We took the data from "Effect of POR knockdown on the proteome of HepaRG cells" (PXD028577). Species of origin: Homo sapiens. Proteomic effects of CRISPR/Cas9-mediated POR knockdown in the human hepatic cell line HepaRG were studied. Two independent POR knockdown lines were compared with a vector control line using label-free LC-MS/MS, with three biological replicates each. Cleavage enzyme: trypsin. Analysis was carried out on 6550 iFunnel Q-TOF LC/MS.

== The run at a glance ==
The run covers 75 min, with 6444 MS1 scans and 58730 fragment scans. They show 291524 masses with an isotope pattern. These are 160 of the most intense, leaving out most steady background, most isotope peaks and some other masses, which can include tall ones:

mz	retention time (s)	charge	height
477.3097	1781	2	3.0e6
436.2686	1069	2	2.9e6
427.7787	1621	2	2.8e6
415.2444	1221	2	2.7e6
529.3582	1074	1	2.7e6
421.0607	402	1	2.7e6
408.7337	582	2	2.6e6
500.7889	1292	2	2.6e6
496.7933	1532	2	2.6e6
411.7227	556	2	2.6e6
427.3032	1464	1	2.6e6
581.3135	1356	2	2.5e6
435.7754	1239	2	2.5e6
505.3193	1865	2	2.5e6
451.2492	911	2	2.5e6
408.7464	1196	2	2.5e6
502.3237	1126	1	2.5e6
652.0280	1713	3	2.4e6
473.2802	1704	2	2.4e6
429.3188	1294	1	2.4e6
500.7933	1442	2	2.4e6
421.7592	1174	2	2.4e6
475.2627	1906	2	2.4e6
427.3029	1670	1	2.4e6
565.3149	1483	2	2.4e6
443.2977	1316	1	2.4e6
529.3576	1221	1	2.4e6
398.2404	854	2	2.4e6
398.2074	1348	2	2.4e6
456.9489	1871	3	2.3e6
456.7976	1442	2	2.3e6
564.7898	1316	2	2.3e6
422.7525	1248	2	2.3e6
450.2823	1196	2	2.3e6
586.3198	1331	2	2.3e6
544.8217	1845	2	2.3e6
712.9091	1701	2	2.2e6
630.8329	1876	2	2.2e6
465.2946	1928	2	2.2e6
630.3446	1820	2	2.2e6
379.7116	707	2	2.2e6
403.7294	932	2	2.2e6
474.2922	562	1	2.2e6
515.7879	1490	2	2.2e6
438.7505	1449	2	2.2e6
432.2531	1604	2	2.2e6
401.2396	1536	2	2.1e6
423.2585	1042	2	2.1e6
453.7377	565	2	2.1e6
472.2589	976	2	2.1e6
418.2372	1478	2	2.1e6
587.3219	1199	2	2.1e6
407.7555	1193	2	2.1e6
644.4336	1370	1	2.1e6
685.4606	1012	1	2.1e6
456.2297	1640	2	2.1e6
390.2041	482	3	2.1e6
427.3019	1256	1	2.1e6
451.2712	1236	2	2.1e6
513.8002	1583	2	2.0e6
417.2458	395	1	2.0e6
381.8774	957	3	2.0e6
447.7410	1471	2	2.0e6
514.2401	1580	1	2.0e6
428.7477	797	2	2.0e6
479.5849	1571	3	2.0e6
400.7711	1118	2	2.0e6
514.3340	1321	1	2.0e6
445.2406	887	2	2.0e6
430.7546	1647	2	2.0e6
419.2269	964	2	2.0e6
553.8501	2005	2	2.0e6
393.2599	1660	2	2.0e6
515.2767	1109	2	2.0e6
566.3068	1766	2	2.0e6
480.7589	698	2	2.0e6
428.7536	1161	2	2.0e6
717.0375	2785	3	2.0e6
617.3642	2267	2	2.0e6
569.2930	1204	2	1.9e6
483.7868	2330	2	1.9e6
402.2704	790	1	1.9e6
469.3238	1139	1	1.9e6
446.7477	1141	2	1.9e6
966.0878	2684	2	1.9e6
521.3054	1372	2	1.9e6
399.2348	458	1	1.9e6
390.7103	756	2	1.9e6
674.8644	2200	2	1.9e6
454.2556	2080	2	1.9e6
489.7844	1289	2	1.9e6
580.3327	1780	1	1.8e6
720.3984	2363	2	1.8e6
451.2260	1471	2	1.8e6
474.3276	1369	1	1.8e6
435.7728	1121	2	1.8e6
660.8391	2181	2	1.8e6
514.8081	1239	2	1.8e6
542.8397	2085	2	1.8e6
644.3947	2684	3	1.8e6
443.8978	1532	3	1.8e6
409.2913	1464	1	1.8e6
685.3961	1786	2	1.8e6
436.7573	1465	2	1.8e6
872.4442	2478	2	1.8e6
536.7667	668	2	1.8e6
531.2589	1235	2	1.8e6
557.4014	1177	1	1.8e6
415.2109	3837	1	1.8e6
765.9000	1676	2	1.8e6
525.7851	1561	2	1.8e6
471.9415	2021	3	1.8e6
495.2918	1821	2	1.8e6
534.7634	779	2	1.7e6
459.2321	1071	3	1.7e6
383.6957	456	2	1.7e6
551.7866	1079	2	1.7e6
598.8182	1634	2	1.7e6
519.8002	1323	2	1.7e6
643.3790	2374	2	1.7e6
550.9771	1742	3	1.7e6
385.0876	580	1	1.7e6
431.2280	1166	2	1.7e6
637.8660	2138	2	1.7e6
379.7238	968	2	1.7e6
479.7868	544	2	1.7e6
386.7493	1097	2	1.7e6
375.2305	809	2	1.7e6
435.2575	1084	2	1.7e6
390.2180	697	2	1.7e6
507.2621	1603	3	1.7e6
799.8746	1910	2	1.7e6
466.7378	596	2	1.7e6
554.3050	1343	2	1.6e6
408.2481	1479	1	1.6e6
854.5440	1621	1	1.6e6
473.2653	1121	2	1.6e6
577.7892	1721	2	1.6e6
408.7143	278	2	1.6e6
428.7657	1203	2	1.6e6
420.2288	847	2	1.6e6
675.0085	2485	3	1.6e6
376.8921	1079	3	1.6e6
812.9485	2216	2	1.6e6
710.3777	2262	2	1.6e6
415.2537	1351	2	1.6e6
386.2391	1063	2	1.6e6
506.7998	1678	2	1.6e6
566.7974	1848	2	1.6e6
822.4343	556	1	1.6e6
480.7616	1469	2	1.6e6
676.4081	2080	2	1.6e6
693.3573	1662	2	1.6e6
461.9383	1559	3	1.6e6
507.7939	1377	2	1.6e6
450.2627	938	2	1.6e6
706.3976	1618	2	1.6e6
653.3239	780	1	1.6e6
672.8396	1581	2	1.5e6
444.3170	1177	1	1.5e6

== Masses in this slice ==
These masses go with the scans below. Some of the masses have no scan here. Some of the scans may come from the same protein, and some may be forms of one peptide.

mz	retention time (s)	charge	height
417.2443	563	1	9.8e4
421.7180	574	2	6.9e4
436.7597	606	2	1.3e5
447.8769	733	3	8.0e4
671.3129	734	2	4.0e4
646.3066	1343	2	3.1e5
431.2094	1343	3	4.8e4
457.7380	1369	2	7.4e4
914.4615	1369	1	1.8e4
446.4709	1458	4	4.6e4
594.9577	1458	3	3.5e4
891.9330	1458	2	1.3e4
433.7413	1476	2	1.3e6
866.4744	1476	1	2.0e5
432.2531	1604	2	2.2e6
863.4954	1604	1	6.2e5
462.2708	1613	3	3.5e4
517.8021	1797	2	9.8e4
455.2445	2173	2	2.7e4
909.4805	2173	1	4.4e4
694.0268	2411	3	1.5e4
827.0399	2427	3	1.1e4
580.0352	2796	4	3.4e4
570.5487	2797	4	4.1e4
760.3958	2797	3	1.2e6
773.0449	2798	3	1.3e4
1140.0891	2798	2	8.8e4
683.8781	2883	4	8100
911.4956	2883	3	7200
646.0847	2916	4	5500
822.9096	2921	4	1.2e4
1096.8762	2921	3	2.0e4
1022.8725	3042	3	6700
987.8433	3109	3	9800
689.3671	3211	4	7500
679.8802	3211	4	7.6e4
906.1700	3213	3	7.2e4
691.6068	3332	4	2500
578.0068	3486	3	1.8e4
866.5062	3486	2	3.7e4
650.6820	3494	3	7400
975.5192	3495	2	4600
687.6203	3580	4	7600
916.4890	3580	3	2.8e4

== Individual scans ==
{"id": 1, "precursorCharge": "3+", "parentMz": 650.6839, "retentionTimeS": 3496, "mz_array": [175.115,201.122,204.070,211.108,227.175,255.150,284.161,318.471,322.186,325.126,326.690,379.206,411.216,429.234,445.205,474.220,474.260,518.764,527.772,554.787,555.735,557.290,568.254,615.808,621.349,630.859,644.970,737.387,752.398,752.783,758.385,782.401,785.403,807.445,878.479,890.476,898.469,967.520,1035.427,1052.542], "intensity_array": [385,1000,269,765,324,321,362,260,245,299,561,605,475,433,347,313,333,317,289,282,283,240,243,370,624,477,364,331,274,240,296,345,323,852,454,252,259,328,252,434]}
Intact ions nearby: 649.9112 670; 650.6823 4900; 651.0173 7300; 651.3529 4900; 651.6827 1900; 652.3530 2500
Peak labels: 175.115 [y1 +R] | 322.186 [y2 +F] | 621.349 [y4 +WL] | 807.445 [y6 +SV] | 878.479 [y7 +A] | 1052.542 [y9 +SS] | 429.234 [b4] | 557.290 [b5 +Q] | 785.403 [b7 +DL] | 898.469 [b8 +L] | 474.260 [y8-H2O 2+] | 630.859 [y11-H2O 2+] | 752.398 [y13-H2O 2+] | 211.108 [b2-H2O] | 411.216 [b4-H2O] | 967.520 [b9-H2O] | 201.122 [a2] | 227.175 [internal-LL]
Peptide call: EVTVQDLLSSASVWLFR [99%]
Protein: UDP-glucuronosyltransferase 1A1 (UGT1A1, P22309)

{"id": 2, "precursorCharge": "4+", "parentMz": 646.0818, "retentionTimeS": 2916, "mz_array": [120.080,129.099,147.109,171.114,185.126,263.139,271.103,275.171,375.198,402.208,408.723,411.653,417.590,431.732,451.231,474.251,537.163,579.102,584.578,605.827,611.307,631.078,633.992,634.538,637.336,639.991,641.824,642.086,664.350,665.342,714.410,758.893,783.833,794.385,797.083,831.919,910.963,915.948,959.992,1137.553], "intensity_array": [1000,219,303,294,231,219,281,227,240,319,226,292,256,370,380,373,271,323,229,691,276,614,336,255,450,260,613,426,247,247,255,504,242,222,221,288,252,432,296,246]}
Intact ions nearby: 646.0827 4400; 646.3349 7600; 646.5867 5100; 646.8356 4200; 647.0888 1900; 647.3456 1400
Peak labels: 474.251 [y4] | 611.307 [y5 +H] | 605.827 [y10 2+] | 831.919 [y14 2+] | 910.963 [y16 2+ +TG] | 639.991 [y17 3+ +P] | 402.208 [b3 +MK(+43.01)V] | 664.350 [b5 +YV] | 431.732 [b7 2+ +PT] | 451.231 [b8-H2O 2+] | 641.824 [precursor-NH3 4+] | 120.080 [Imm-F]
Peptide call: MK(+43.01)VYVPTGFSAFPFELLHTPEK [20%]; alternatively (+43.01)-MKVYVPTGFSAFPFELLHTPEK [15%]
The doubt is over which residue is modified.
Protein: Epoxide hydrolase 1 (EPHX1, P07099), if the peptide is right

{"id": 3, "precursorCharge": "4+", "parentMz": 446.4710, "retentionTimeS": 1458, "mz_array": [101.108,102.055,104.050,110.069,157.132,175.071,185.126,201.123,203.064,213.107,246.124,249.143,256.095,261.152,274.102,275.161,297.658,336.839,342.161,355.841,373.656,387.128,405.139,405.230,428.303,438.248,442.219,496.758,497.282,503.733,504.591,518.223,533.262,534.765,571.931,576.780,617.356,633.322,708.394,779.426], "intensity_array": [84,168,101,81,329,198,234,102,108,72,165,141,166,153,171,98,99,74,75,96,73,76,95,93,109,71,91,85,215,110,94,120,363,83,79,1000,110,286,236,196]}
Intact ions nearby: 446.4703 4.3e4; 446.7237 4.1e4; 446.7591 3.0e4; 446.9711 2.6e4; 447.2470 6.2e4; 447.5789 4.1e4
Peak labels: 261.152 [y2 +NK] | 336.839 [y8 3+] | 533.262 [y9 2+ +G] | 355.841 [y9 3+] | 576.780 [y10 2+ +S] | 633.322 [y11 2+ +L] | 203.064 [b2 +DS] | 274.102 [b3 +A] | 405.139 [b4 +M] | 518.223 [b5 +L] | 256.095 [b3-H2O] | 387.128 [b4-H2O] | 175.071 [a2] | 442.219 [precursor-NH3 4+] | 201.123 [internal-LS] | 104.050 [Imm-M] | 110.069 [Imm-H]
Peptide call: DSAMLLSGC(+57.02)SHLLHNK [99%]
Protein: UDP-glucuronosyltransferase 1A1 (UGT1A1, P22309)

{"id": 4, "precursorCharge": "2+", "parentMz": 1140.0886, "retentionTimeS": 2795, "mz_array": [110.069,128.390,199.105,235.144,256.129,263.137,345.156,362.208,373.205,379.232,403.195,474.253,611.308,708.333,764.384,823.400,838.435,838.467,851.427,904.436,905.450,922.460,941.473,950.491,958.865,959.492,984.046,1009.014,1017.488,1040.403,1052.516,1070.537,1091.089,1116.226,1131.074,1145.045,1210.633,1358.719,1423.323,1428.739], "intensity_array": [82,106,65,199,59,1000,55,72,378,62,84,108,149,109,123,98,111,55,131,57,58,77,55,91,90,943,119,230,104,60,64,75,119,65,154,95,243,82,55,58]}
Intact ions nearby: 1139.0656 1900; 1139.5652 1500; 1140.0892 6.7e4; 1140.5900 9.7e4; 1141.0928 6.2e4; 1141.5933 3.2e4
Peak labels: 373.205 [y3 +PEK] | 474.253 [y4 +T] | 611.308 [y5 +H] | 1210.633 [y10] | 1428.739 [y12 +AF] | 959.492 [y17 2+] | 1009.014 [y18 2+ +V] | 263.137 [b2 +VY] | 362.208 [b3 +V] | 764.384 [b7] | 851.427 [b8 +S] | 922.460 [b9 +A] | 823.400 [y14-NH3 2+] | 950.491 [y17-H2O 2+] | 904.436 [b9-H2O] | 235.144 [a2] | 1131.074 [precursor-H2O 2+] | 199.105 [internal-PT] | 256.129 [internal-PTG] | 403.195 [internal-PTGF] | 110.069 [Imm-H]
Peptide call: VYVPTGFSAFPFELLHTPEK [90%]
Protein: Epoxide hydrolase 1 (EPHX1, P07099)

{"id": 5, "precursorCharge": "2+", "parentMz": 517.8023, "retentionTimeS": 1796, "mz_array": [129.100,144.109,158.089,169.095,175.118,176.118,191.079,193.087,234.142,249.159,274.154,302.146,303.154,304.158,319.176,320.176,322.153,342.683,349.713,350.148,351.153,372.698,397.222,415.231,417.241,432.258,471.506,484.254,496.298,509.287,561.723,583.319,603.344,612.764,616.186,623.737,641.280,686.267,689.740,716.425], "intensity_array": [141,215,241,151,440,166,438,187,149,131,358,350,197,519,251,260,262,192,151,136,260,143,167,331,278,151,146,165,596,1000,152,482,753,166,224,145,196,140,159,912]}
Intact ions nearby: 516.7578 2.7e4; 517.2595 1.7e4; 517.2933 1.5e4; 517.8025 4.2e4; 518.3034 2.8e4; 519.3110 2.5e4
Peak labels: 175.118 [y1 +R] | 304.158 [y2 +E] | 417.241 [y3 +L] | 603.344 [y5 +SV] | 716.425 [y6 +L] | 319.176 [b2 +K(+43.01)F] | 432.258 [b3 +L] | 158.089 [y1-NH3] | 349.713 [y6-H2O 2+] | 302.146 [b2-NH3] | 415.231 [b3-NH3] | 144.109 [a1] | 509.287 [precursor-NH3 2+]
Peptide call: K(+43.01)FLSVLER [55%]; alternatively (+43.01)-KFLSVLER [35%]
The doubt is over which residue is modified.
Protein: Epoxide hydrolase 1 (EPHX1, P07099)

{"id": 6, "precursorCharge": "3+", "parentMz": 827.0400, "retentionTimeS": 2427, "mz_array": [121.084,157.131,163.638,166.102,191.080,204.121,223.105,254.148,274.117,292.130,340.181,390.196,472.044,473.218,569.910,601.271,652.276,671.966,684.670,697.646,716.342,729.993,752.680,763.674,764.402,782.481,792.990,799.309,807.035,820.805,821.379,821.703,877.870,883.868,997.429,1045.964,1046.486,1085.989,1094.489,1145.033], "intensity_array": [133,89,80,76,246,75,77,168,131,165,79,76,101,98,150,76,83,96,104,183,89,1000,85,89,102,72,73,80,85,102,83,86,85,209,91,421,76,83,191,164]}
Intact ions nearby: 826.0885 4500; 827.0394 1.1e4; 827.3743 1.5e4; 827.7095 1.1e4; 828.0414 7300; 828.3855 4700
Peak labels: 997.429 [y16 2+] | 1045.964 [y17 2+ +P] | 697.646 [y17 3+] | 1094.489 [y18 2+ +P] | 729.993 [y18 3+] | 1145.033 [y19 2+ +T] | 763.674 [y19 3+] | 191.080 [b1 +(+43.01)-F] | 292.130 [b2 +T] | 1085.989 [y18-NH3 2+] | 274.117 [b2-H2O] | 821.379 [precursor-NH3 3+]
Peptide call: (+43.01)-FTPPLEDSC(+57.02)FHYGFNSNYLK [40%]
Protein: Epoxide hydrolase 1 (EPHX1, P07099), if the peptide is right

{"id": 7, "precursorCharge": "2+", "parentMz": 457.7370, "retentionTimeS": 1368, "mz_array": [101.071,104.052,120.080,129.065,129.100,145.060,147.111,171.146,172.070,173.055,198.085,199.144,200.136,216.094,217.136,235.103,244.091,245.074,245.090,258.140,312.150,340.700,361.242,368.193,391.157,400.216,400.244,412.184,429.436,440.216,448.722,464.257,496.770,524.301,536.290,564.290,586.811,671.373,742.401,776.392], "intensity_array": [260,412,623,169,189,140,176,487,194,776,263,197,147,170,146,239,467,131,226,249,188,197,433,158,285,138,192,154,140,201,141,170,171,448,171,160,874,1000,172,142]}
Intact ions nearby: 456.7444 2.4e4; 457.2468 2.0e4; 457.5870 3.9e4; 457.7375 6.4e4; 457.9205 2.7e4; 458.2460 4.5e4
Peak labels: 147.111 [y1 +K] | 361.242 [y3 +TL] | 524.301 [y4 +Y] | 671.373 [y5 +F] | 742.401 [y6 +A] | 400.216 [y7 2+ +G] | 173.055 [b2 +DG] | 244.091 [b3 +A] | 391.157 [b4 +F] | 129.100 [y1-H2O] | 145.060 [a2] | 216.094 [a3] | 448.722 [precursor-H2O 2+] | 101.071 [internal-GA-CO] | 129.065 [internal-GA] | 412.184 [internal-FYT] | 120.080 [Imm-F]
Peptide call: DGAFYTLK [90%]
Protein: UDP-glucuronosyltransferase 1A1 (UGT1A1, P22309)

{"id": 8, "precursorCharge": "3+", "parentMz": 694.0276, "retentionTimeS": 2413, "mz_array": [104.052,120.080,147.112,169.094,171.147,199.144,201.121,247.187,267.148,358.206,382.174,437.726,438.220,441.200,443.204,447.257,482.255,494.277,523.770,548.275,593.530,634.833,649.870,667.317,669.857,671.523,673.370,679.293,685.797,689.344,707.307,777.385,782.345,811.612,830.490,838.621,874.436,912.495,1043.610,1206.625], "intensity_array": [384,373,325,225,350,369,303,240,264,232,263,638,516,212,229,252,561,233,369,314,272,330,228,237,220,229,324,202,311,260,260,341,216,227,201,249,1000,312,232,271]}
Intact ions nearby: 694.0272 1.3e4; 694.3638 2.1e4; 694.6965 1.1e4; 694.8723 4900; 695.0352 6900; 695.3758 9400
Peak labels: 147.112 [y1 +K] | 777.385 [y7] | 874.436 [y8 +P] | 437.726 [y8 2+] | 382.174 [b3 +FFS] | 1206.625 [b10] | 548.275 [y5-H2O] | 267.148 [a2] | 104.052 [Imm-M] | 120.080 [Imm-F]
Peptide call: FFSPLQK(+43.01)AMLPPNSFQGK [25%]; alternatively (+43.01)-FFSPLQKAMLPPNSFQGK [10%]
The doubt is over which residue is modified.
Protein: 2,4-dienoyl-CoA reductase [(3E)-enoyl-CoA-producing], mitochondrial (DECR1, Q16698), if the peptide is right

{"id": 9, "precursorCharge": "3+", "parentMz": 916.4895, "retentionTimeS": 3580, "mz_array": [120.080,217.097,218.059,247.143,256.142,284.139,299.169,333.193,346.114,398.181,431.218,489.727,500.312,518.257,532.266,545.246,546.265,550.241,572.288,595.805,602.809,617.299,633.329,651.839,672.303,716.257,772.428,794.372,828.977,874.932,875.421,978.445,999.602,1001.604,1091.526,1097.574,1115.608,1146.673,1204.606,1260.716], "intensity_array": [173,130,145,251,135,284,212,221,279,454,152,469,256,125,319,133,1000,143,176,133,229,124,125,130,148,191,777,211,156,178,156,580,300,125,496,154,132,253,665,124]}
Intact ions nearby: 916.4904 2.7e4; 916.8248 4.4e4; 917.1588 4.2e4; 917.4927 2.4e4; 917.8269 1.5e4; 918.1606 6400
Peak labels: 333.193 [y2 +WK] | 999.602 [y8] | 500.312 [y8 2+] | 1146.673 [y9 +F] | 1260.716 [y10 +N] | 772.428 [y12 2+ +PW] | 828.977 [y13 2+ +I] | 633.329 [b6] | 978.445 [b9 +C(+57.02)GQ] | 489.727 [b9 2+] | 1091.526 [b10 +I] | 546.265 [b10 2+] | 1204.606 [b11 +I] | 602.809 [b11 2+] | 874.932 [b15 2+] | 218.059 [internal-C(+57.02)G] | 256.142 [internal-PW-CO] | 284.139 [internal-PW] | 299.169 [internal-GQI] | 398.181 [internal-PWN] | 545.246 [internal-PWNF] | 120.080 [Imm-F]
Peptide call: HEPIGVC(+57.02)GQIIPWNFPLVMLIWK [90%]
Protein: Aldehyde dehydrogenase 1A1 (ALDH1A1, P00352)

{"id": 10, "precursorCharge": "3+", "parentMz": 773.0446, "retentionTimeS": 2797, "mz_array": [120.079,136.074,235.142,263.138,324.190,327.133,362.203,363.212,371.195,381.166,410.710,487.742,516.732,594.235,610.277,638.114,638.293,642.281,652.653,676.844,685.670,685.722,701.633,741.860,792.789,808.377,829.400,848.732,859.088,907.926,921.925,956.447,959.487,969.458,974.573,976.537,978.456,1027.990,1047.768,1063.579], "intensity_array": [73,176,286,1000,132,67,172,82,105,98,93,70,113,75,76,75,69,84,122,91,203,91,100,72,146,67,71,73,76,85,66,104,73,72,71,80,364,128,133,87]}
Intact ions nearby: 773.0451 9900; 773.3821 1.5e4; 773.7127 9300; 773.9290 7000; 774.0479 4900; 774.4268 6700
Peak labels: no assignments
Peptide call: no reliable match

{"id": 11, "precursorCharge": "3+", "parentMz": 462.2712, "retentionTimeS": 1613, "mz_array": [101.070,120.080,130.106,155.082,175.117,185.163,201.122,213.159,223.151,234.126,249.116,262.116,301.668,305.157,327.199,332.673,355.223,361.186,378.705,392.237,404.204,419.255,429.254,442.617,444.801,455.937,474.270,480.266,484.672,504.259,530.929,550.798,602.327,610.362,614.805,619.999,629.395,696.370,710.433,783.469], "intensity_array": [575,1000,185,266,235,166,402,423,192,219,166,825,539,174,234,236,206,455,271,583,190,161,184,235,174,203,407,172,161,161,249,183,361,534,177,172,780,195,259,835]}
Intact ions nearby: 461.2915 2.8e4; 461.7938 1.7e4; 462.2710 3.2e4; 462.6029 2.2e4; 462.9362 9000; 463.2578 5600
Peak labels: 419.255 [y3 +KTK(+43.01)] | 629.395 [y5 +PI] | 783.469 [y7 +PG] | 392.237 [y7 2+] | 262.116 [b2 +FN] | 361.186 [b3 +V] | 474.270 [b4 +I] | 602.327 [b5 +Q] | 610.362 [y11-H2O 2+] | 234.126 [a2] | 155.082 [internal-PG] | 185.163 [internal-VI-CO] | 213.159 [internal-VI] | 327.199 [internal-NVI] | 101.070 [Imm-Q] | 120.080 [Imm-F]
Peptide call: FNVIQPGPIKTK(+43.01) [65%]; alternatively FNVIQPGPIK(+43.01)TK [25%]
The doubt is over which residue is modified.
Protein: 2,4-dienoyl-CoA reductase [(3E)-enoyl-CoA-producing], mitochondrial (DECR1, Q16698)

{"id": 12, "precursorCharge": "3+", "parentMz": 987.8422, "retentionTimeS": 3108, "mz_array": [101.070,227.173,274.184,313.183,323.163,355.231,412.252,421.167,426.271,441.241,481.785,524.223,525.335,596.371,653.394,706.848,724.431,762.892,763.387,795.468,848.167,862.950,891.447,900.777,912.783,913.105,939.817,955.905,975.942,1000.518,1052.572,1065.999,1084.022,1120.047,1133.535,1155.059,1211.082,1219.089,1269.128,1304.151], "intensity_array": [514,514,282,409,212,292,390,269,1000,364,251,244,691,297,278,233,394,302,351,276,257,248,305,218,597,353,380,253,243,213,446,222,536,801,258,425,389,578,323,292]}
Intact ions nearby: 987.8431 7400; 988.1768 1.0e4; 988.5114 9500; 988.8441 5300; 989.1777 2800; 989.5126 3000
Peak labels: 274.184 [y2 +VR] | 762.892 [y13 2+] | 1084.022 [y20 2+] | 1155.059 [y22 2+ +AA] | 1219.089 [y23 2+ +Q] | 1304.151 [y25 2+ +AV] | 227.173 [b2 +IL] | 355.231 [b3 +Q] | 426.271 [b4 +A] | 525.335 [b5 +V] | 653.394 [b6 +Q] | 724.431 [b7 +A] | 795.468 [b8 +A] | 313.183 [internal-LQA] | 412.252 [internal-LQAV] | 441.241 [internal-QALQ] | 101.070 [Imm-Q] | 763.387 [y13 2+ isotope]
Peptide call: ILQAVQAAEDAAGQALQQADHTWATVVR [90%]
Protein: Laminin subunit alpha-5 (LAMA5, O15230)

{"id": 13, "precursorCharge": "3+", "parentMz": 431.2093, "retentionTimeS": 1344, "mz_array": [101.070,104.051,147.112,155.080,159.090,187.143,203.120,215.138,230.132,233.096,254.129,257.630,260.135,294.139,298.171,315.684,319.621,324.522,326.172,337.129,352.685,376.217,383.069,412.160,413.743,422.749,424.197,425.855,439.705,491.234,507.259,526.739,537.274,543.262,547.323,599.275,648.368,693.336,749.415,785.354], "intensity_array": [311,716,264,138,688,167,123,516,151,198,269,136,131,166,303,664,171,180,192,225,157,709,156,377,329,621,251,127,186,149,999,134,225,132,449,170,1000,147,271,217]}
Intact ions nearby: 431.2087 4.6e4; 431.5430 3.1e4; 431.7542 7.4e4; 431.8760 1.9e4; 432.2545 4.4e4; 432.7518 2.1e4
Peak labels: 147.112 [y1 +K] | 376.217 [y3 +TQ] | 507.259 [y4 +M] | 254.129 [y4 2+] | 693.336 [y5 +W] | 439.705 [y7 2+ +QG] | 599.275 [b6] | 785.354 [b7 +W] | 101.070 [Imm-Q] | 104.051 [Imm-M] | 159.090 [Imm-W]
Peptide call: ENLGQGWMTQK [95%]
Protein: Epoxide hydrolase 1 (EPHX1, P07099)

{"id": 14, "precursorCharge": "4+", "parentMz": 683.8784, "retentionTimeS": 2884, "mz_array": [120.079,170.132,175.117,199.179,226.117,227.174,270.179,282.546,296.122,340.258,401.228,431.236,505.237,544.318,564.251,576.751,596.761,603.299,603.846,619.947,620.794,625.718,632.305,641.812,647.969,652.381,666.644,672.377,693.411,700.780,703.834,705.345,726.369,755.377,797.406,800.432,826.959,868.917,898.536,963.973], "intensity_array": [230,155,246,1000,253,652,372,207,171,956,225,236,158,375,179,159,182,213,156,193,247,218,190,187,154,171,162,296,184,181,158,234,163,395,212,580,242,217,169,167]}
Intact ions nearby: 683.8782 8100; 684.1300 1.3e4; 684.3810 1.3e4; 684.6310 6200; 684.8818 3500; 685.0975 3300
Peak labels: 175.117 [y1 +R] | 431.236 [y3 +QQ] | 544.318 [y4 +L] | 672.377 [y5 +Q] | 800.432 [y6 +Q] | 227.174 [b2 +IL] | 340.258 [b3 +L] | 199.179 [a2]
Peptide call: ILLIPVDGSHWLSM(+15.99)LGAIQQLQQR [90%]
Protein: UDP-glucuronosyltransferase 1A1 (UGT1A1, P22309)

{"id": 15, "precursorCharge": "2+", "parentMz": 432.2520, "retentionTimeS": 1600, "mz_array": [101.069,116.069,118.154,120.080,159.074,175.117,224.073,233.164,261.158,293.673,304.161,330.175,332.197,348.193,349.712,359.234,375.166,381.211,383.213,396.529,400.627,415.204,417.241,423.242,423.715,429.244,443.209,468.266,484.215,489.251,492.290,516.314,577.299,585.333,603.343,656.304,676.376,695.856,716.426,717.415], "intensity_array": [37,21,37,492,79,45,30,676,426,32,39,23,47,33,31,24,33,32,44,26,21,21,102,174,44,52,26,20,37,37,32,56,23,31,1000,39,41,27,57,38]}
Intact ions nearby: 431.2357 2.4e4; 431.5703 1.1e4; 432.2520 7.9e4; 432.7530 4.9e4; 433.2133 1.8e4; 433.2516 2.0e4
Peak labels: 175.117 [y1 +R] | 304.161 [y2 +E] | 417.241 [y3 +L] | 516.314 [y4 +V] | 603.343 [y5 +S] | 716.426 [y6 +L] | 261.158 [b2 +FL] | 348.193 [b3 +S] | 585.333 [y5-H2O] | 349.712 [y6-H2O 2+] | 330.175 [b3-H2O] | 429.244 [b4-H2O] | 233.164 [a2] | 423.242 [precursor-H2O 2+] | 120.080 [Imm-F]
Peptide call: FLSVLER [99%]
Protein: Epoxide hydrolase 1 (EPHX1, P07099)

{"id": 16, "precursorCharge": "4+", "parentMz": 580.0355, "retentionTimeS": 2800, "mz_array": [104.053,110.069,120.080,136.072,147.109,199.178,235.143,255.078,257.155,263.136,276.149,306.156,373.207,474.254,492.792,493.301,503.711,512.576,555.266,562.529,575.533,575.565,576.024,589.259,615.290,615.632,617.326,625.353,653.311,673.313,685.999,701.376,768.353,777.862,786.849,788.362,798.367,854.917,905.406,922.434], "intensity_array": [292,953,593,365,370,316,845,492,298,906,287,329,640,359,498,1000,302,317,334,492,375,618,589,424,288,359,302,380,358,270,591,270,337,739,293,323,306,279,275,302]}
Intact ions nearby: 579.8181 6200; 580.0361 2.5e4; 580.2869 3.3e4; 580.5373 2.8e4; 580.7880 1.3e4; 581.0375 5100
Peak labels: 147.109 [y1 +K] | 276.149 [y2 +E] | 373.207 [y3 +P] | 474.254 [y4 +T] | 306.156 [y5 2+ +H] | 555.266 [y19 4+] | 263.136 [b2 +VY] | 617.326 [b6] | 922.434 [b16 2+] | 768.353 [y13-H2O 2+] | 235.143 [a2] | 575.533 [precursor-H2O 4+] | 110.069 [Imm-H] | 120.080 [Imm-F] | 136.072 [Imm-Y]
Peptide call: VYVPTGFSAFPFELLHTPEK plus a calcium ion in place of two protons (+37.947 Da), site not determined [40%]
Protein: Epoxide hydrolase 1 (EPHX1, P07099), if the peptide is right

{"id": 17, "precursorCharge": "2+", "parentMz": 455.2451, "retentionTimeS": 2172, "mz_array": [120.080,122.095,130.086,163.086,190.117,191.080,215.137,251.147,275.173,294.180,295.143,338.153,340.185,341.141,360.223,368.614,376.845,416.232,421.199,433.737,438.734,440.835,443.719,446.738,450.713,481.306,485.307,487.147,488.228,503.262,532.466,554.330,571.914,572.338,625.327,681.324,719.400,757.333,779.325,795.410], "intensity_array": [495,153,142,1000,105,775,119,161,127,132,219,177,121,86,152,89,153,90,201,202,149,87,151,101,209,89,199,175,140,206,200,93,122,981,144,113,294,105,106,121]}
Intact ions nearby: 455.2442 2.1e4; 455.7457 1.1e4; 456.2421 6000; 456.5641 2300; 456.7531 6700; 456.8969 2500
Peak labels: 275.173 [y2 +QK] | 485.307 [y4 +PL] | 572.338 [y5 +S] | 719.400 [y6 +F] | 191.080 [b1 +(+43.01)-F] | 338.153 [b2 +F] | 130.086 [y1-NH3] | 554.330 [y5-H2O] | 163.086 [a1] | 446.738 [precursor-NH3 2+] | 120.080 [Imm-F]
Peptide call: (+43.01)-FFSPLQK [85%]
Protein: 2,4-dienoyl-CoA reductase [(3E)-enoyl-CoA-producing], mitochondrial (DECR1, Q16698)

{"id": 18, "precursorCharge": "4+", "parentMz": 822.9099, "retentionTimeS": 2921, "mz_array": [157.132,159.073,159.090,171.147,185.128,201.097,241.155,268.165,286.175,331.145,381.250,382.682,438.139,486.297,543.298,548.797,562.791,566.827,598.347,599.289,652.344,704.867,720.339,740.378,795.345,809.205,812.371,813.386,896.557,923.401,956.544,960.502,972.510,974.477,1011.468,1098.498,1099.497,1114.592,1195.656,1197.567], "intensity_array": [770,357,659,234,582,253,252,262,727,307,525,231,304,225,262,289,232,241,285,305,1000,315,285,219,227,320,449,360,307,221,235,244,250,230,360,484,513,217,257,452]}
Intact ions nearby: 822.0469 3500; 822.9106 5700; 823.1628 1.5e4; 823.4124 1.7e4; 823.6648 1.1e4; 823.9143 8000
Peak labels: 652.344 [y6] | 812.371 [y7 +C(+57.02)] | 1011.468 [y9 +AQ] | 1098.498 [y10 +S] | 1197.567 [y11 +V] | 599.289 [y11 2+] | 185.128 [b2 +AI] | 286.175 [b3 +T] | 956.544 [b10] | 795.345 [y7-NH3] | 923.401 [y8-NH3] | 268.165 [b3-H2O] | 381.250 [b4-H2O] | 1195.656 [b13-H2O] | 157.132 [a2] | 438.139 [internal-NC(+57.02)Y] | 159.090 [Imm-W] | 1099.497 [y10 isotope]
Peptide call: AITISSALQAGTVWVNC(+57.02)YGVVSAQC(+57.02)PFGGFK [90%]
Protein: Aldehyde dehydrogenase 1A1 (ALDH1A1, P00352)

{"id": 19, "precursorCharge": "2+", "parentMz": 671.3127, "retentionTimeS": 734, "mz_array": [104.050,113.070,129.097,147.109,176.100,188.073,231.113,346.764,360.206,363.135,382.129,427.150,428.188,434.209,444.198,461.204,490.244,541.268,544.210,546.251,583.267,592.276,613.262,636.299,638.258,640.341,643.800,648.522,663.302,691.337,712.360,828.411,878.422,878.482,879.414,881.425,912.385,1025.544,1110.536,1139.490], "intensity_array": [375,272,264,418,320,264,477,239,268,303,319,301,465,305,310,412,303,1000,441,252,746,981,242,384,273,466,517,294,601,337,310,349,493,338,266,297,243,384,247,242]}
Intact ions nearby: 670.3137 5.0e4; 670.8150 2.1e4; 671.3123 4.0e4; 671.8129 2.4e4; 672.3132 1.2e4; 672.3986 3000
Peak labels: 541.268 [y5] | 640.341 [y6 +V] | 592.276 [y11 2+] | 583.267 [y11-H2O 2+] | 427.150 [b5-H2O] | 912.385 [b9-H2O]
Peptide call: ASNGDAWVEAHGK [90%]
Protein: Stress-70 protein, mitochondrial (HSPA9, P38646)

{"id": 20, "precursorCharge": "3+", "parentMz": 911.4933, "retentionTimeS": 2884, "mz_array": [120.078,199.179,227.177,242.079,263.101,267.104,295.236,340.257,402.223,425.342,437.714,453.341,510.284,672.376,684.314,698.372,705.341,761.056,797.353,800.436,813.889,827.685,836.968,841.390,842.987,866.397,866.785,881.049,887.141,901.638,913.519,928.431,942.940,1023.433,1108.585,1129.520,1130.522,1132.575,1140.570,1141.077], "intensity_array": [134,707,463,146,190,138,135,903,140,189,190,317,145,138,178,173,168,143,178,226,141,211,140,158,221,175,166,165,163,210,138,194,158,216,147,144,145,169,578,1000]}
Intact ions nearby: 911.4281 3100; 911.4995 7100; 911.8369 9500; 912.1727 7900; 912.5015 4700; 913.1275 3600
The same neutral mass as scan 14, at another charge and at about the same time. The peaks in common include that scan's b2, b3, y5 and y6.
Peak labels: 672.376 [y5] | 800.436 [y6 +Q] | 913.519 [y7 +I] | 1140.570 [y20 2+] | 227.177 [b2 +IL] | 340.257 [b3 +L] | 453.341 [b4 +I] | 1108.585 [y20-CH4SO 2+] | 199.179 [a2] | 1141.077 [y20 2+ isotope]
Peptide call: ILLIPVDGSHWLSM(+15.99)LGAIQQLQQR [90%]
Protein: UDP-glucuronosyltransferase 1A1 (UGT1A1, P22309)

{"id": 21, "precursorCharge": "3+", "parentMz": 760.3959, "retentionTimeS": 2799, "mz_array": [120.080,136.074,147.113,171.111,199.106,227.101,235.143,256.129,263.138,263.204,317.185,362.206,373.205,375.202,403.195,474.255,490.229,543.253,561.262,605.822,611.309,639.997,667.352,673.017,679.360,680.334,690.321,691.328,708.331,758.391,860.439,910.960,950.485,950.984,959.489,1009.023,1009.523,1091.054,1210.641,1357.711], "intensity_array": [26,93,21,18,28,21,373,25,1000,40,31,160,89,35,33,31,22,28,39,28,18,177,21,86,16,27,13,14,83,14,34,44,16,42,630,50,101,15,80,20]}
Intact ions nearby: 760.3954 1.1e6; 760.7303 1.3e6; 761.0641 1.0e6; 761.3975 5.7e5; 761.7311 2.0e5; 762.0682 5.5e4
Same neutral mass as scan 4, in a different charge state and at about the same time. Shared peaks include that scan's b2, b3, y3, y4, y5, y10, y17 2+ and y18 2+.
Peak labels: 147.113 [y1 +K] | 373.205 [y3 +PE] | 474.255 [y4 +T] | 611.309 [y5 +H] | 1210.641 [y10] | 605.822 [y10 2+] | 1357.711 [y11 +F] | 679.360 [y11 2+] | 758.391 [y13 2+ +SA] | 860.439 [y15 2+ +GF] | 910.960 [y16 2+ +T] | 959.489 [y17 2+ +P] | 639.997 [y17 3+] | 1009.023 [y18 2+ +V] | 673.017 [y18 3+] | 263.138 [b2 +VY] | 362.206 [b3 +V] | 950.485 [y17-H2O 2+] | 950.984 [y17-NH3 2+] | 235.143 [a2] | 171.111 [internal-PT-CO] | 199.106 [internal-PT] | 227.101 [internal-PE] | 256.129 [internal-PTG] | 403.195 [internal-PTGF] | 490.229 [internal-PTGFS] | 561.262 [internal-PTGFSA] | 120.080 [Imm-F] | 136.074 [Imm-Y] | 1009.523 [y18 2+ isotope]
Peptide call: VYVPTGFSAFPFELLHTPEK [99%]
Protein: Epoxide hydrolase 1 (EPHX1, P07099)

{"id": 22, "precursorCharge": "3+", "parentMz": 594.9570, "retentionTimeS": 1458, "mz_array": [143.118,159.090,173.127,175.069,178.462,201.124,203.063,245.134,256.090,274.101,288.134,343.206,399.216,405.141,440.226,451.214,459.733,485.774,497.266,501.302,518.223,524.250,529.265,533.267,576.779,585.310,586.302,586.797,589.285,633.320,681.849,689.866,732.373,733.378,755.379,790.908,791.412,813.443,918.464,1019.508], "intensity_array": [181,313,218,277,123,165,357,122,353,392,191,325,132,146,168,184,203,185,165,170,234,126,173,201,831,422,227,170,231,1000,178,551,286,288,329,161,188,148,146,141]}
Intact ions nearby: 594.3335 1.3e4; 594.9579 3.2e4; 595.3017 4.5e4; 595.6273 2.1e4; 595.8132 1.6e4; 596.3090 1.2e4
The same neutral mass as scan 3, in a different charge state and at about the same time. Recurring here: that scan's b2, b3, b4, b5, y9 2+, y10 2+ and y11 2+.
Peak labels: 533.267 [y9 2+] | 576.779 [y10 2+ +S] | 633.320 [y11 2+ +L] | 689.866 [y12 2+ +L] | 755.379 [y13 2+ +M] | 790.908 [y14 2+ +A] | 203.063 [b2 +DS] | 274.101 [b3 +A] | 405.141 [b4 +M] | 518.223 [b5 +L] | 524.250 [y9-H2O 2+] | 256.090 [b3-H2O] | 175.069 [a2] | 589.285 [precursor-NH3 3+] | 173.127 [internal-LS-CO] | 201.124 [internal-LS] | 791.412 [y14 2+ isotope]
Peptide call: DSAMLLSGC(+57.02)SHLLHNK [90%]
Protein: UDP-glucuronosyltransferase 1A1 (UGT1A1, P22309)

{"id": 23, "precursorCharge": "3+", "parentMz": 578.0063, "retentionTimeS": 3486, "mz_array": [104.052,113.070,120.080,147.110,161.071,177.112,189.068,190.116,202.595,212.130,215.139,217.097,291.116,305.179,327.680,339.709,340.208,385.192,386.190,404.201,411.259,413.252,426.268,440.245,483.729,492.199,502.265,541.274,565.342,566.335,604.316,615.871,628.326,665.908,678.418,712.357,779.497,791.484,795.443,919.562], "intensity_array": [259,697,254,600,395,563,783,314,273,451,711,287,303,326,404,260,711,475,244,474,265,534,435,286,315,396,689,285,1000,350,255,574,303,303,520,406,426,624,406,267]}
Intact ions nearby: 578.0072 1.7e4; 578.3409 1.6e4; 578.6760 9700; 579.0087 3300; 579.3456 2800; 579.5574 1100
Peak labels: 147.110 [y1 +K] | 305.179 [y3 +AS] | 678.418 [y6 +LLF] | 339.709 [y6 2+] | 919.562 [y8 +QL] | 565.342 [y10 2+ +PL] | 615.871 [y11 2+ +T] | 189.068 [b2 +GM] | 502.265 [b5 +TLV] | 385.192 [b4-H2O] | 795.443 [b8-H2O] | 161.071 [a2] | 411.259 [internal-LVTP] | 440.245 [internal-TPLQ] | 104.052 [Imm-M] | 120.080 [Imm-F]
Peptide call: GMTLVTPLQLLLFASK [90%]
Protein: ATP-dependent RNA helicase A (DHX9, Q08211)

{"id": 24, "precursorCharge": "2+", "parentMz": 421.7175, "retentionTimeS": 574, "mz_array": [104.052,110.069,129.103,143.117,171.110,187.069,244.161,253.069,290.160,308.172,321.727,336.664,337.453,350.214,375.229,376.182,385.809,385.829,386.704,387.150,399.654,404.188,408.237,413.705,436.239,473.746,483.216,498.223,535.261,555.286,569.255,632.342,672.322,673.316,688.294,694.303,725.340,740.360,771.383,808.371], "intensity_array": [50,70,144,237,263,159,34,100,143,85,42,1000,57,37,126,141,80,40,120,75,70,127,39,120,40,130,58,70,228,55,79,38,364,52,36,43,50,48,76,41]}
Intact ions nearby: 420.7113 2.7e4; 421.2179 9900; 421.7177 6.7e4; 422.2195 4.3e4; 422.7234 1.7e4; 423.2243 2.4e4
Peak labels: 535.261 [y4] | 672.322 [y5 +H] | 336.664 [y5 2+] | 771.383 [y6 +V] | 171.110 [b2 +AV] | 308.172 [b3 +H] | 290.160 [b3-H2O] | 143.117 [a2] | 110.069 [Imm-H]
Peptide call: AVHSWSR [80%]
Protein: Coiled-coil domain-containing protein 71 (CCDC71, Q8IV32), if the peptide is right

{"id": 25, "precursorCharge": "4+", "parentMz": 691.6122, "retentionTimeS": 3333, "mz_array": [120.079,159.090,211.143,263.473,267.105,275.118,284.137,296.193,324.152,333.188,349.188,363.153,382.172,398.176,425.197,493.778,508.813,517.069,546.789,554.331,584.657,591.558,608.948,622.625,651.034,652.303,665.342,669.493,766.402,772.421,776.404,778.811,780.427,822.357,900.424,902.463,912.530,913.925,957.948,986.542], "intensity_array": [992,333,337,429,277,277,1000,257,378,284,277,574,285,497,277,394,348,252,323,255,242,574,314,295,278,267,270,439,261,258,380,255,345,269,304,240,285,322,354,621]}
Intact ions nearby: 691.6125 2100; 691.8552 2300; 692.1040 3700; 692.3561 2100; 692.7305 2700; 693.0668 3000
Peak labels: 333.188 [y2 +WK] | 780.427 [y12 2+] | 267.105 [b2 +HE] | 120.079 [Imm-F] | 159.090 [Imm-W]
Peptide call: HEPIGVC(+57.02)GQIIPWNFPLVM(+15.99)LIWK [60%]
Protein: Aldehyde dehydrogenase 1A1 (ALDH1A1, P00352), if the peptide is right

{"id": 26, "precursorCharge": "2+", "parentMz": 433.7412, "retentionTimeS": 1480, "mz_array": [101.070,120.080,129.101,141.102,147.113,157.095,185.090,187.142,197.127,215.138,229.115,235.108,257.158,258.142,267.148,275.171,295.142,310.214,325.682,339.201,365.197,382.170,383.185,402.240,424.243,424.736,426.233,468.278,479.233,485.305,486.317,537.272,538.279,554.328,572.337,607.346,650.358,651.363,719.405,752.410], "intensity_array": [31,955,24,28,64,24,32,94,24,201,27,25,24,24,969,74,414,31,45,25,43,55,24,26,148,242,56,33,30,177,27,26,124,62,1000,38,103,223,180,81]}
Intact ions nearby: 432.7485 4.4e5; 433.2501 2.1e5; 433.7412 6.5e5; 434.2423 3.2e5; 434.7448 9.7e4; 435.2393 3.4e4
Compared with scan 17, the neutral mass is about 43.01 Da lighter. Recurring here: that scan's y2, y4, y5 and y6. Moved by the same mass: scan 17's b2 to 295.142.
Peak labels: 147.113 [y1 +K] | 275.171 [y2 +Q] | 485.305 [y4 +PL] | 572.337 [y5 +S] | 719.405 [y6 +F] | 295.142 [b2 +FF] | 382.170 [b3 +S] | 479.233 [b4 +P] | 129.101 [y1-H2O] | 257.158 [y2-H2O] | 258.142 [y2-NH3] | 468.278 [y4-NH3] | 554.328 [y5-H2O] | 267.148 [a2] | 424.736 [precursor-H2O 2+] | 157.095 [internal-SP-CO] | 185.090 [internal-SP] | 235.108 [internal-FS] | 339.201 [internal-PLQ] | 426.233 [internal-SPLQ] | 101.070 [Imm-Q] | 120.080 [Imm-F]
Peptide call: FFSPLQK [99%]
Protein: 2,4-dienoyl-CoA reductase [(3E)-enoyl-CoA-producing], mitochondrial (DECR1, Q16698)

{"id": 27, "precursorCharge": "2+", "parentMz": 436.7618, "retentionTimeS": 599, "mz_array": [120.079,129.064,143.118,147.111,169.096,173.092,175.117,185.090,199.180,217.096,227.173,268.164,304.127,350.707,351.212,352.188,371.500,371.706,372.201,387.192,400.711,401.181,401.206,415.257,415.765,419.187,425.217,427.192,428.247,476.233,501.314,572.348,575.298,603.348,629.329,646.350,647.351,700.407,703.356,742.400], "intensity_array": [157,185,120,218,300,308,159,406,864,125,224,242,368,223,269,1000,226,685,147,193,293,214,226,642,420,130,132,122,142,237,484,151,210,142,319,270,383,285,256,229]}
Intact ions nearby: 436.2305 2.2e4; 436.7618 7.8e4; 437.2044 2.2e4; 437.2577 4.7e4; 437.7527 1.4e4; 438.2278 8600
Peak labels: no assignments
Peptide call: no confident match

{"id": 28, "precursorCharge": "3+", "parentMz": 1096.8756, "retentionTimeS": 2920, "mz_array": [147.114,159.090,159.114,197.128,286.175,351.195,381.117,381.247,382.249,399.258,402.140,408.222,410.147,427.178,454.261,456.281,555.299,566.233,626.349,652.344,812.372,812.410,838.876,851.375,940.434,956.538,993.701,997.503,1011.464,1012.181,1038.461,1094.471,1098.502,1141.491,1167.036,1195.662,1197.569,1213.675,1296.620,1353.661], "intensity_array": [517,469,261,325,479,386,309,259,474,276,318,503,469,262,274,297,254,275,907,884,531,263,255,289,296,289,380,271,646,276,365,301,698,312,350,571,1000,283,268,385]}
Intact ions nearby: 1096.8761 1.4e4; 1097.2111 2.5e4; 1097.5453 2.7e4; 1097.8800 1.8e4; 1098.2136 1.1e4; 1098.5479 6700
Same neutral mass as scan 18, at another charge and at about the same time. Recurring here: scan 18's b3, b10, y6, y7, y9, y10 and y11.
Peak labels: 147.114 [y1 +K] | 408.222 [y4 +GGF] | 555.299 [y5 +F] | 652.344 [y6 +P] | 812.372 [y7 +C(+57.02)] | 940.434 [y8 +Q] | 1011.464 [y9 +A] | 1098.502 [y10 +S] | 1197.569 [y11 +V] | 1296.620 [y12 +V] | 1353.661 [y13 +G] | 838.876 [y15 2+ +C(+57.02)Y] | 1038.461 [y18 2+ +WVN] | 1167.036 [y21 2+ +GTV] | 286.175 [b3 +AIT] | 399.258 [b4 +I] | 956.538 [b10] | 1213.675 [b13 +GTV] | 381.247 [b4-H2O] | 626.349 [b7-H2O] | 1195.662 [b13-H2O] | 159.090 [Imm-W]
Peptide call: AITISSALQAGTVWVNC(+57.02)YGVVSAQC(+57.02)PFGGFK [99%]
Protein: Aldehyde dehydrogenase 1A1 (ALDH1A1, P00352)

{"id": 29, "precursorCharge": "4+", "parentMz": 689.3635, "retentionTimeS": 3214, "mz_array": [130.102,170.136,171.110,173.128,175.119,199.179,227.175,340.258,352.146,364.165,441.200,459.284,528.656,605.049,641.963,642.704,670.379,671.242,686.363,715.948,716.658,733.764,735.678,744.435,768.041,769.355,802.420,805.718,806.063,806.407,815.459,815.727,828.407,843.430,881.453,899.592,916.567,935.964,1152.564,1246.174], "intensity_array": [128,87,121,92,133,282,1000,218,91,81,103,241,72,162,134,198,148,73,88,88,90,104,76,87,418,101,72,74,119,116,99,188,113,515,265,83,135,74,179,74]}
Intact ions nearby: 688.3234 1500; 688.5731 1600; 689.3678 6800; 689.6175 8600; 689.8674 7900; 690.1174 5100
Peak labels: no assignments
Peptide call: no reliable match

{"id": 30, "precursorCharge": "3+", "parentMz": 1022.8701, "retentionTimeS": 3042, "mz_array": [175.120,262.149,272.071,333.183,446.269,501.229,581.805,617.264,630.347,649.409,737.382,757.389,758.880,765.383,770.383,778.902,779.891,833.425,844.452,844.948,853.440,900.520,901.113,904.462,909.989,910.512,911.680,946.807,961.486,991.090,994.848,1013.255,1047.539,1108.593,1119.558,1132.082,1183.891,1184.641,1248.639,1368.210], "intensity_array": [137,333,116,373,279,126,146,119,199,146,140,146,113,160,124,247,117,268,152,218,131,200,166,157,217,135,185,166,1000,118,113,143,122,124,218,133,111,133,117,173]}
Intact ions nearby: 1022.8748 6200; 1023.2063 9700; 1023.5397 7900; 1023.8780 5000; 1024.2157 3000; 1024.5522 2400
Peak labels: 175.120 [y1 +R] | 262.149 [y2 +S] | 333.183 [y3 +A] | 446.269 [y4 +I] | 833.425 [y7 +QC(+57.02)V] | 904.462 [y8 +A] | 961.486 [y9 +G] | 1248.639 [y12 +SSL] | 1132.082 [y22 2+] | 630.347 [b14 2+] | 853.440 [b18 2+] | 909.989 [b19 2+ +L] | 1184.641 [b13-H2O] | 737.382 [b16-H2O 2+] | 844.452 [b18-H2O 2+] | 844.948 [b18-NH3 2+] | 1108.593 [b24-H2O 2+]
Peptide call: VAFITGGGTGLGK(+43.01)GMTTLLSSLGAQC(+57.02)VIASR [30%]
Protein: 2,4-dienoyl-CoA reductase [(3E)-enoyl-CoA-producing], mitochondrial (DECR1, Q16698), if the peptide is right

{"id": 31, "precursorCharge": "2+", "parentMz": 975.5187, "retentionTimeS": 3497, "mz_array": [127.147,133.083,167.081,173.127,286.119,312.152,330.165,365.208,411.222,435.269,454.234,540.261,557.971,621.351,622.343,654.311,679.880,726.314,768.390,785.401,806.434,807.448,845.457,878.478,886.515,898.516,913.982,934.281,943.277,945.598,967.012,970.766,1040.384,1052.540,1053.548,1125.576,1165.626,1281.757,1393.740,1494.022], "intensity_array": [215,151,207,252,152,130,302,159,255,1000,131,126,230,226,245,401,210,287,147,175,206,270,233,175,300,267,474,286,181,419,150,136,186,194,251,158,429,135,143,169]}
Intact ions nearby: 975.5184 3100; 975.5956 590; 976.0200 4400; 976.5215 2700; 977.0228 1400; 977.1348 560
The same neutral mass as scan 1, at another charge and at about the same time. Shared peaks include scan 1's b7, y4, y6, y7 and y9.
Peak labels: 435.269 [y3 +LFR] | 621.351 [y4 +W] | 807.448 [y6 +SV] | 878.478 [y7 +A] | 1052.540 [y9 +SS] | 1165.626 [y10 +L] | 1393.740 [y12 +DL] | 330.165 [b3 +EVT] | 785.401 [b7] | 312.152 [b3-H2O] | 411.222 [b4-H2O] | 540.261 [b5-NH3] | 654.311 [b6-H2O] | 1125.576 [b11-H2O] | 967.012 [precursor-NH3 2+] | 1053.548 [y9 isotope]
Peptide call: EVTVQDLLSSASVWLFR [99%]
Protein: UDP-glucuronosyltransferase 1A1 (UGT1A1, P22309)

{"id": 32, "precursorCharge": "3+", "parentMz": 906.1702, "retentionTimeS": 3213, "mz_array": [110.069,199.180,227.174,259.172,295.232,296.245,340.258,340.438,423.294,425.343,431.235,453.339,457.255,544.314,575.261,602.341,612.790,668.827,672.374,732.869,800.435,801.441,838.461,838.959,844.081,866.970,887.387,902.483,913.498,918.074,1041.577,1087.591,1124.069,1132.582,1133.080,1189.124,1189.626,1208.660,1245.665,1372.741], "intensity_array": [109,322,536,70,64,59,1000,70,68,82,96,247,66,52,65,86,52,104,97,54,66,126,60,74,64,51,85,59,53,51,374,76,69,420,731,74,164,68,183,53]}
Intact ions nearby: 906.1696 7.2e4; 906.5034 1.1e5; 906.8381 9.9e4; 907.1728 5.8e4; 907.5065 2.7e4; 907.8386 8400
Against scan 20, the neutral mass is about 15.97 Da lighter. Recurring here: scan 20's b2, b3, b4, y5 and y6. Moved by the same mass, divided by the ion's charge: that scan's y20 2+ to 1132.582.
Peak labels: 431.235 [y3 +QQR] | 544.314 [y4 +L] | 672.374 [y5 +Q] | 800.435 [y6 +Q] | 457.255 [y7 2+ +I] | 1041.577 [y9 +GA] | 1372.741 [y12 +SML] | 1132.582 [y20 2+] | 1189.124 [y21 2+ +I] | 1245.665 [y22 2+ +L] | 227.174 [b2 +IL] | 340.258 [b3 +L] | 453.339 [b4 +I] | 838.461 [b15 2+] | 866.970 [b16 2+ +G] | 902.483 [b17 2+ +A] | 1124.069 [y20-NH3 2+] | 199.180 [a2] | 423.294 [internal-LIPV] | 110.069 [Imm-H] | 838.959 [b15 2+ isotope] | 1133.080 [y20 2+ isotope] | 1189.626 [y21 2+ isotope]
Peptide call: ILLIPVDGSHWLSMLGAIQQLQQR [90%]
Protein: UDP-glucuronosyltransferase 1A1 (UGT1A1, P22309)

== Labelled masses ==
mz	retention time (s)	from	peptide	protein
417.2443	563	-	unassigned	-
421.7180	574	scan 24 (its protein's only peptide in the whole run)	AVHSWSR (uncertain)	CCDC71, if the peptide is right (rests on one peptide)
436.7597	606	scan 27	unassigned	-
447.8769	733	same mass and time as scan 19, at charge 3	ASNGDAWVEAHGK	HSPA9
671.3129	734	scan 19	ASNGDAWVEAHGK	HSPA9
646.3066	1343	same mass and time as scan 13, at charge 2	ENLGQGWMTQK	EPHX1
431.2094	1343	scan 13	ENLGQGWMTQK	EPHX1
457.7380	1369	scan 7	DGAFYTLK	UGT1A1
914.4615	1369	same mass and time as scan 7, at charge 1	DGAFYTLK	UGT1A1
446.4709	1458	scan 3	DSAMLLSGC(+57.02)SHLLHNK	UGT1A1
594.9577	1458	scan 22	DSAMLLSGC(+57.02)SHLLHNK	UGT1A1
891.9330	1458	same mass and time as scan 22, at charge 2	DSAMLLSGC(+57.02)SHLLHNK	UGT1A1
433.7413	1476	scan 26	FFSPLQK	DECR1
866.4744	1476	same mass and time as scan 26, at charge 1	FFSPLQK	DECR1
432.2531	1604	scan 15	FLSVLER	EPHX1
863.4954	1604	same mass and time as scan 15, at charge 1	FLSVLER	EPHX1
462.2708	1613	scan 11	FNVIQPGPIKTK(+43.01) (site uncertain)	DECR1
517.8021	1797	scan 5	K(+43.01)FLSVLER (site uncertain)	EPHX1
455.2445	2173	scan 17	(+43.01)-FFSPLQK	DECR1
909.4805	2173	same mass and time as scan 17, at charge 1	(+43.01)-FFSPLQK	DECR1
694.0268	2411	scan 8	FFSPLQK(+43.01)AMLPPNSFQGK (only a guess)	DECR1, if the peptide is right
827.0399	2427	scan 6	(+43.01)-FTPPLEDSC(+57.02)FHYGFNSNYLK (only a guess)	EPHX1, if the peptide is right
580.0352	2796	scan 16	VYVPTGFSAFPFELLHTPEK with a calcium ion in place of two protons (+37.947 Da) (unlocalised) (only a guess)	EPHX1, if the peptide is right
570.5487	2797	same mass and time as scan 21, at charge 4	VYVPTGFSAFPFELLHTPEK	EPHX1
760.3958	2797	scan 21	VYVPTGFSAFPFELLHTPEK	EPHX1
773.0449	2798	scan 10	unassigned	-
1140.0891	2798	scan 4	VYVPTGFSAFPFELLHTPEK	EPHX1
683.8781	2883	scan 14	ILLIPVDGSHWLSM(+15.99)LGAIQQLQQR	UGT1A1
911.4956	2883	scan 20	ILLIPVDGSHWLSM(+15.99)LGAIQQLQQR	UGT1A1
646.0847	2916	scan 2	MK(+43.01)VYVPTGFSAFPFELLHTPEK (only a guess)	EPHX1, if the peptide is right
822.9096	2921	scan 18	AITISSALQAGTVWVNC(+57.02)YGVVSAQC(+57.02)PFGGFK	ALDH1A1
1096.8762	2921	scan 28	AITISSALQAGTVWVNC(+57.02)YGVVSAQC(+57.02)PFGGFK	ALDH1A1
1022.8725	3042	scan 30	VAFITGGGTGLGK(+43.01)GMTTLLSSLGAQC(+57.02)VIASR (only a guess)	DECR1, if the peptide is right
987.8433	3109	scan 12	ILQAVQAAEDAAGQALQQADHTWATVVR	LAMA5
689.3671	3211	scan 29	unassigned	-
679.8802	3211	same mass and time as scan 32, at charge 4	ILLIPVDGSHWLSMLGAIQQLQQR	UGT1A1
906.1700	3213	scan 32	ILLIPVDGSHWLSMLGAIQQLQQR	UGT1A1
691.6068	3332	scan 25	HEPIGVC(+57.02)GQIIPWNFPLVM(+15.99)LIWK (uncertain)	ALDH1A1, if the peptide is right
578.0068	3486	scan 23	GMTLVTPLQLLLFASK	DHX9
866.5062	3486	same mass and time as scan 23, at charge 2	GMTLVTPLQLLLFASK	DHX9
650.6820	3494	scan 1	EVTVQDLLSSASVWLFR	UGT1A1
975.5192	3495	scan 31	EVTVQDLLSSASVWLFR	UGT1A1
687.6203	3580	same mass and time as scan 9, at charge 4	HEPIGVC(+57.02)GQIIPWNFPLVMLIWK	ALDH1A1
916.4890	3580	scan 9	HEPIGVC(+57.02)GQIIPWNFPLVMLIWK	ALDH1A1

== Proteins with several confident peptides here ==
- Scans 1, 3, 7, 14, 20, 22, 31 and 32: 4 peptides of UDP-glucuronosyltransferase 1A1 (UGT1A1, P22309). These scans cover residues 30-53, 70-77, 119-134 and 241-257 of its 533 residues.
- Scans 4, 5, 13, 15 and 21: 4 peptides of Epoxide hydrolase 1 (EPHX1, P07099). These scans cover residues 376-386, 392-411 and 447-454 of its 455 residues. Scans 2, 6 and 16 may belong here too.
- Scans 9, 18 and 28: 2 peptides of Aldehyde dehydrogenase 1A1 (ALDH1A1, P00352). These scans cover residues 157-179 and 440-470 of its 501 residues. Scan 25 may belong here too.
- Scans 11, 17 and 26: 2 peptides of 2,4-dienoyl-CoA reductase [(3E)-enoyl-CoA-producing], mitochondrial (DECR1, Q16698). These scans cover residues 43-49 and 235-246 of its 335 residues. Scans 8 and 30 may belong here too.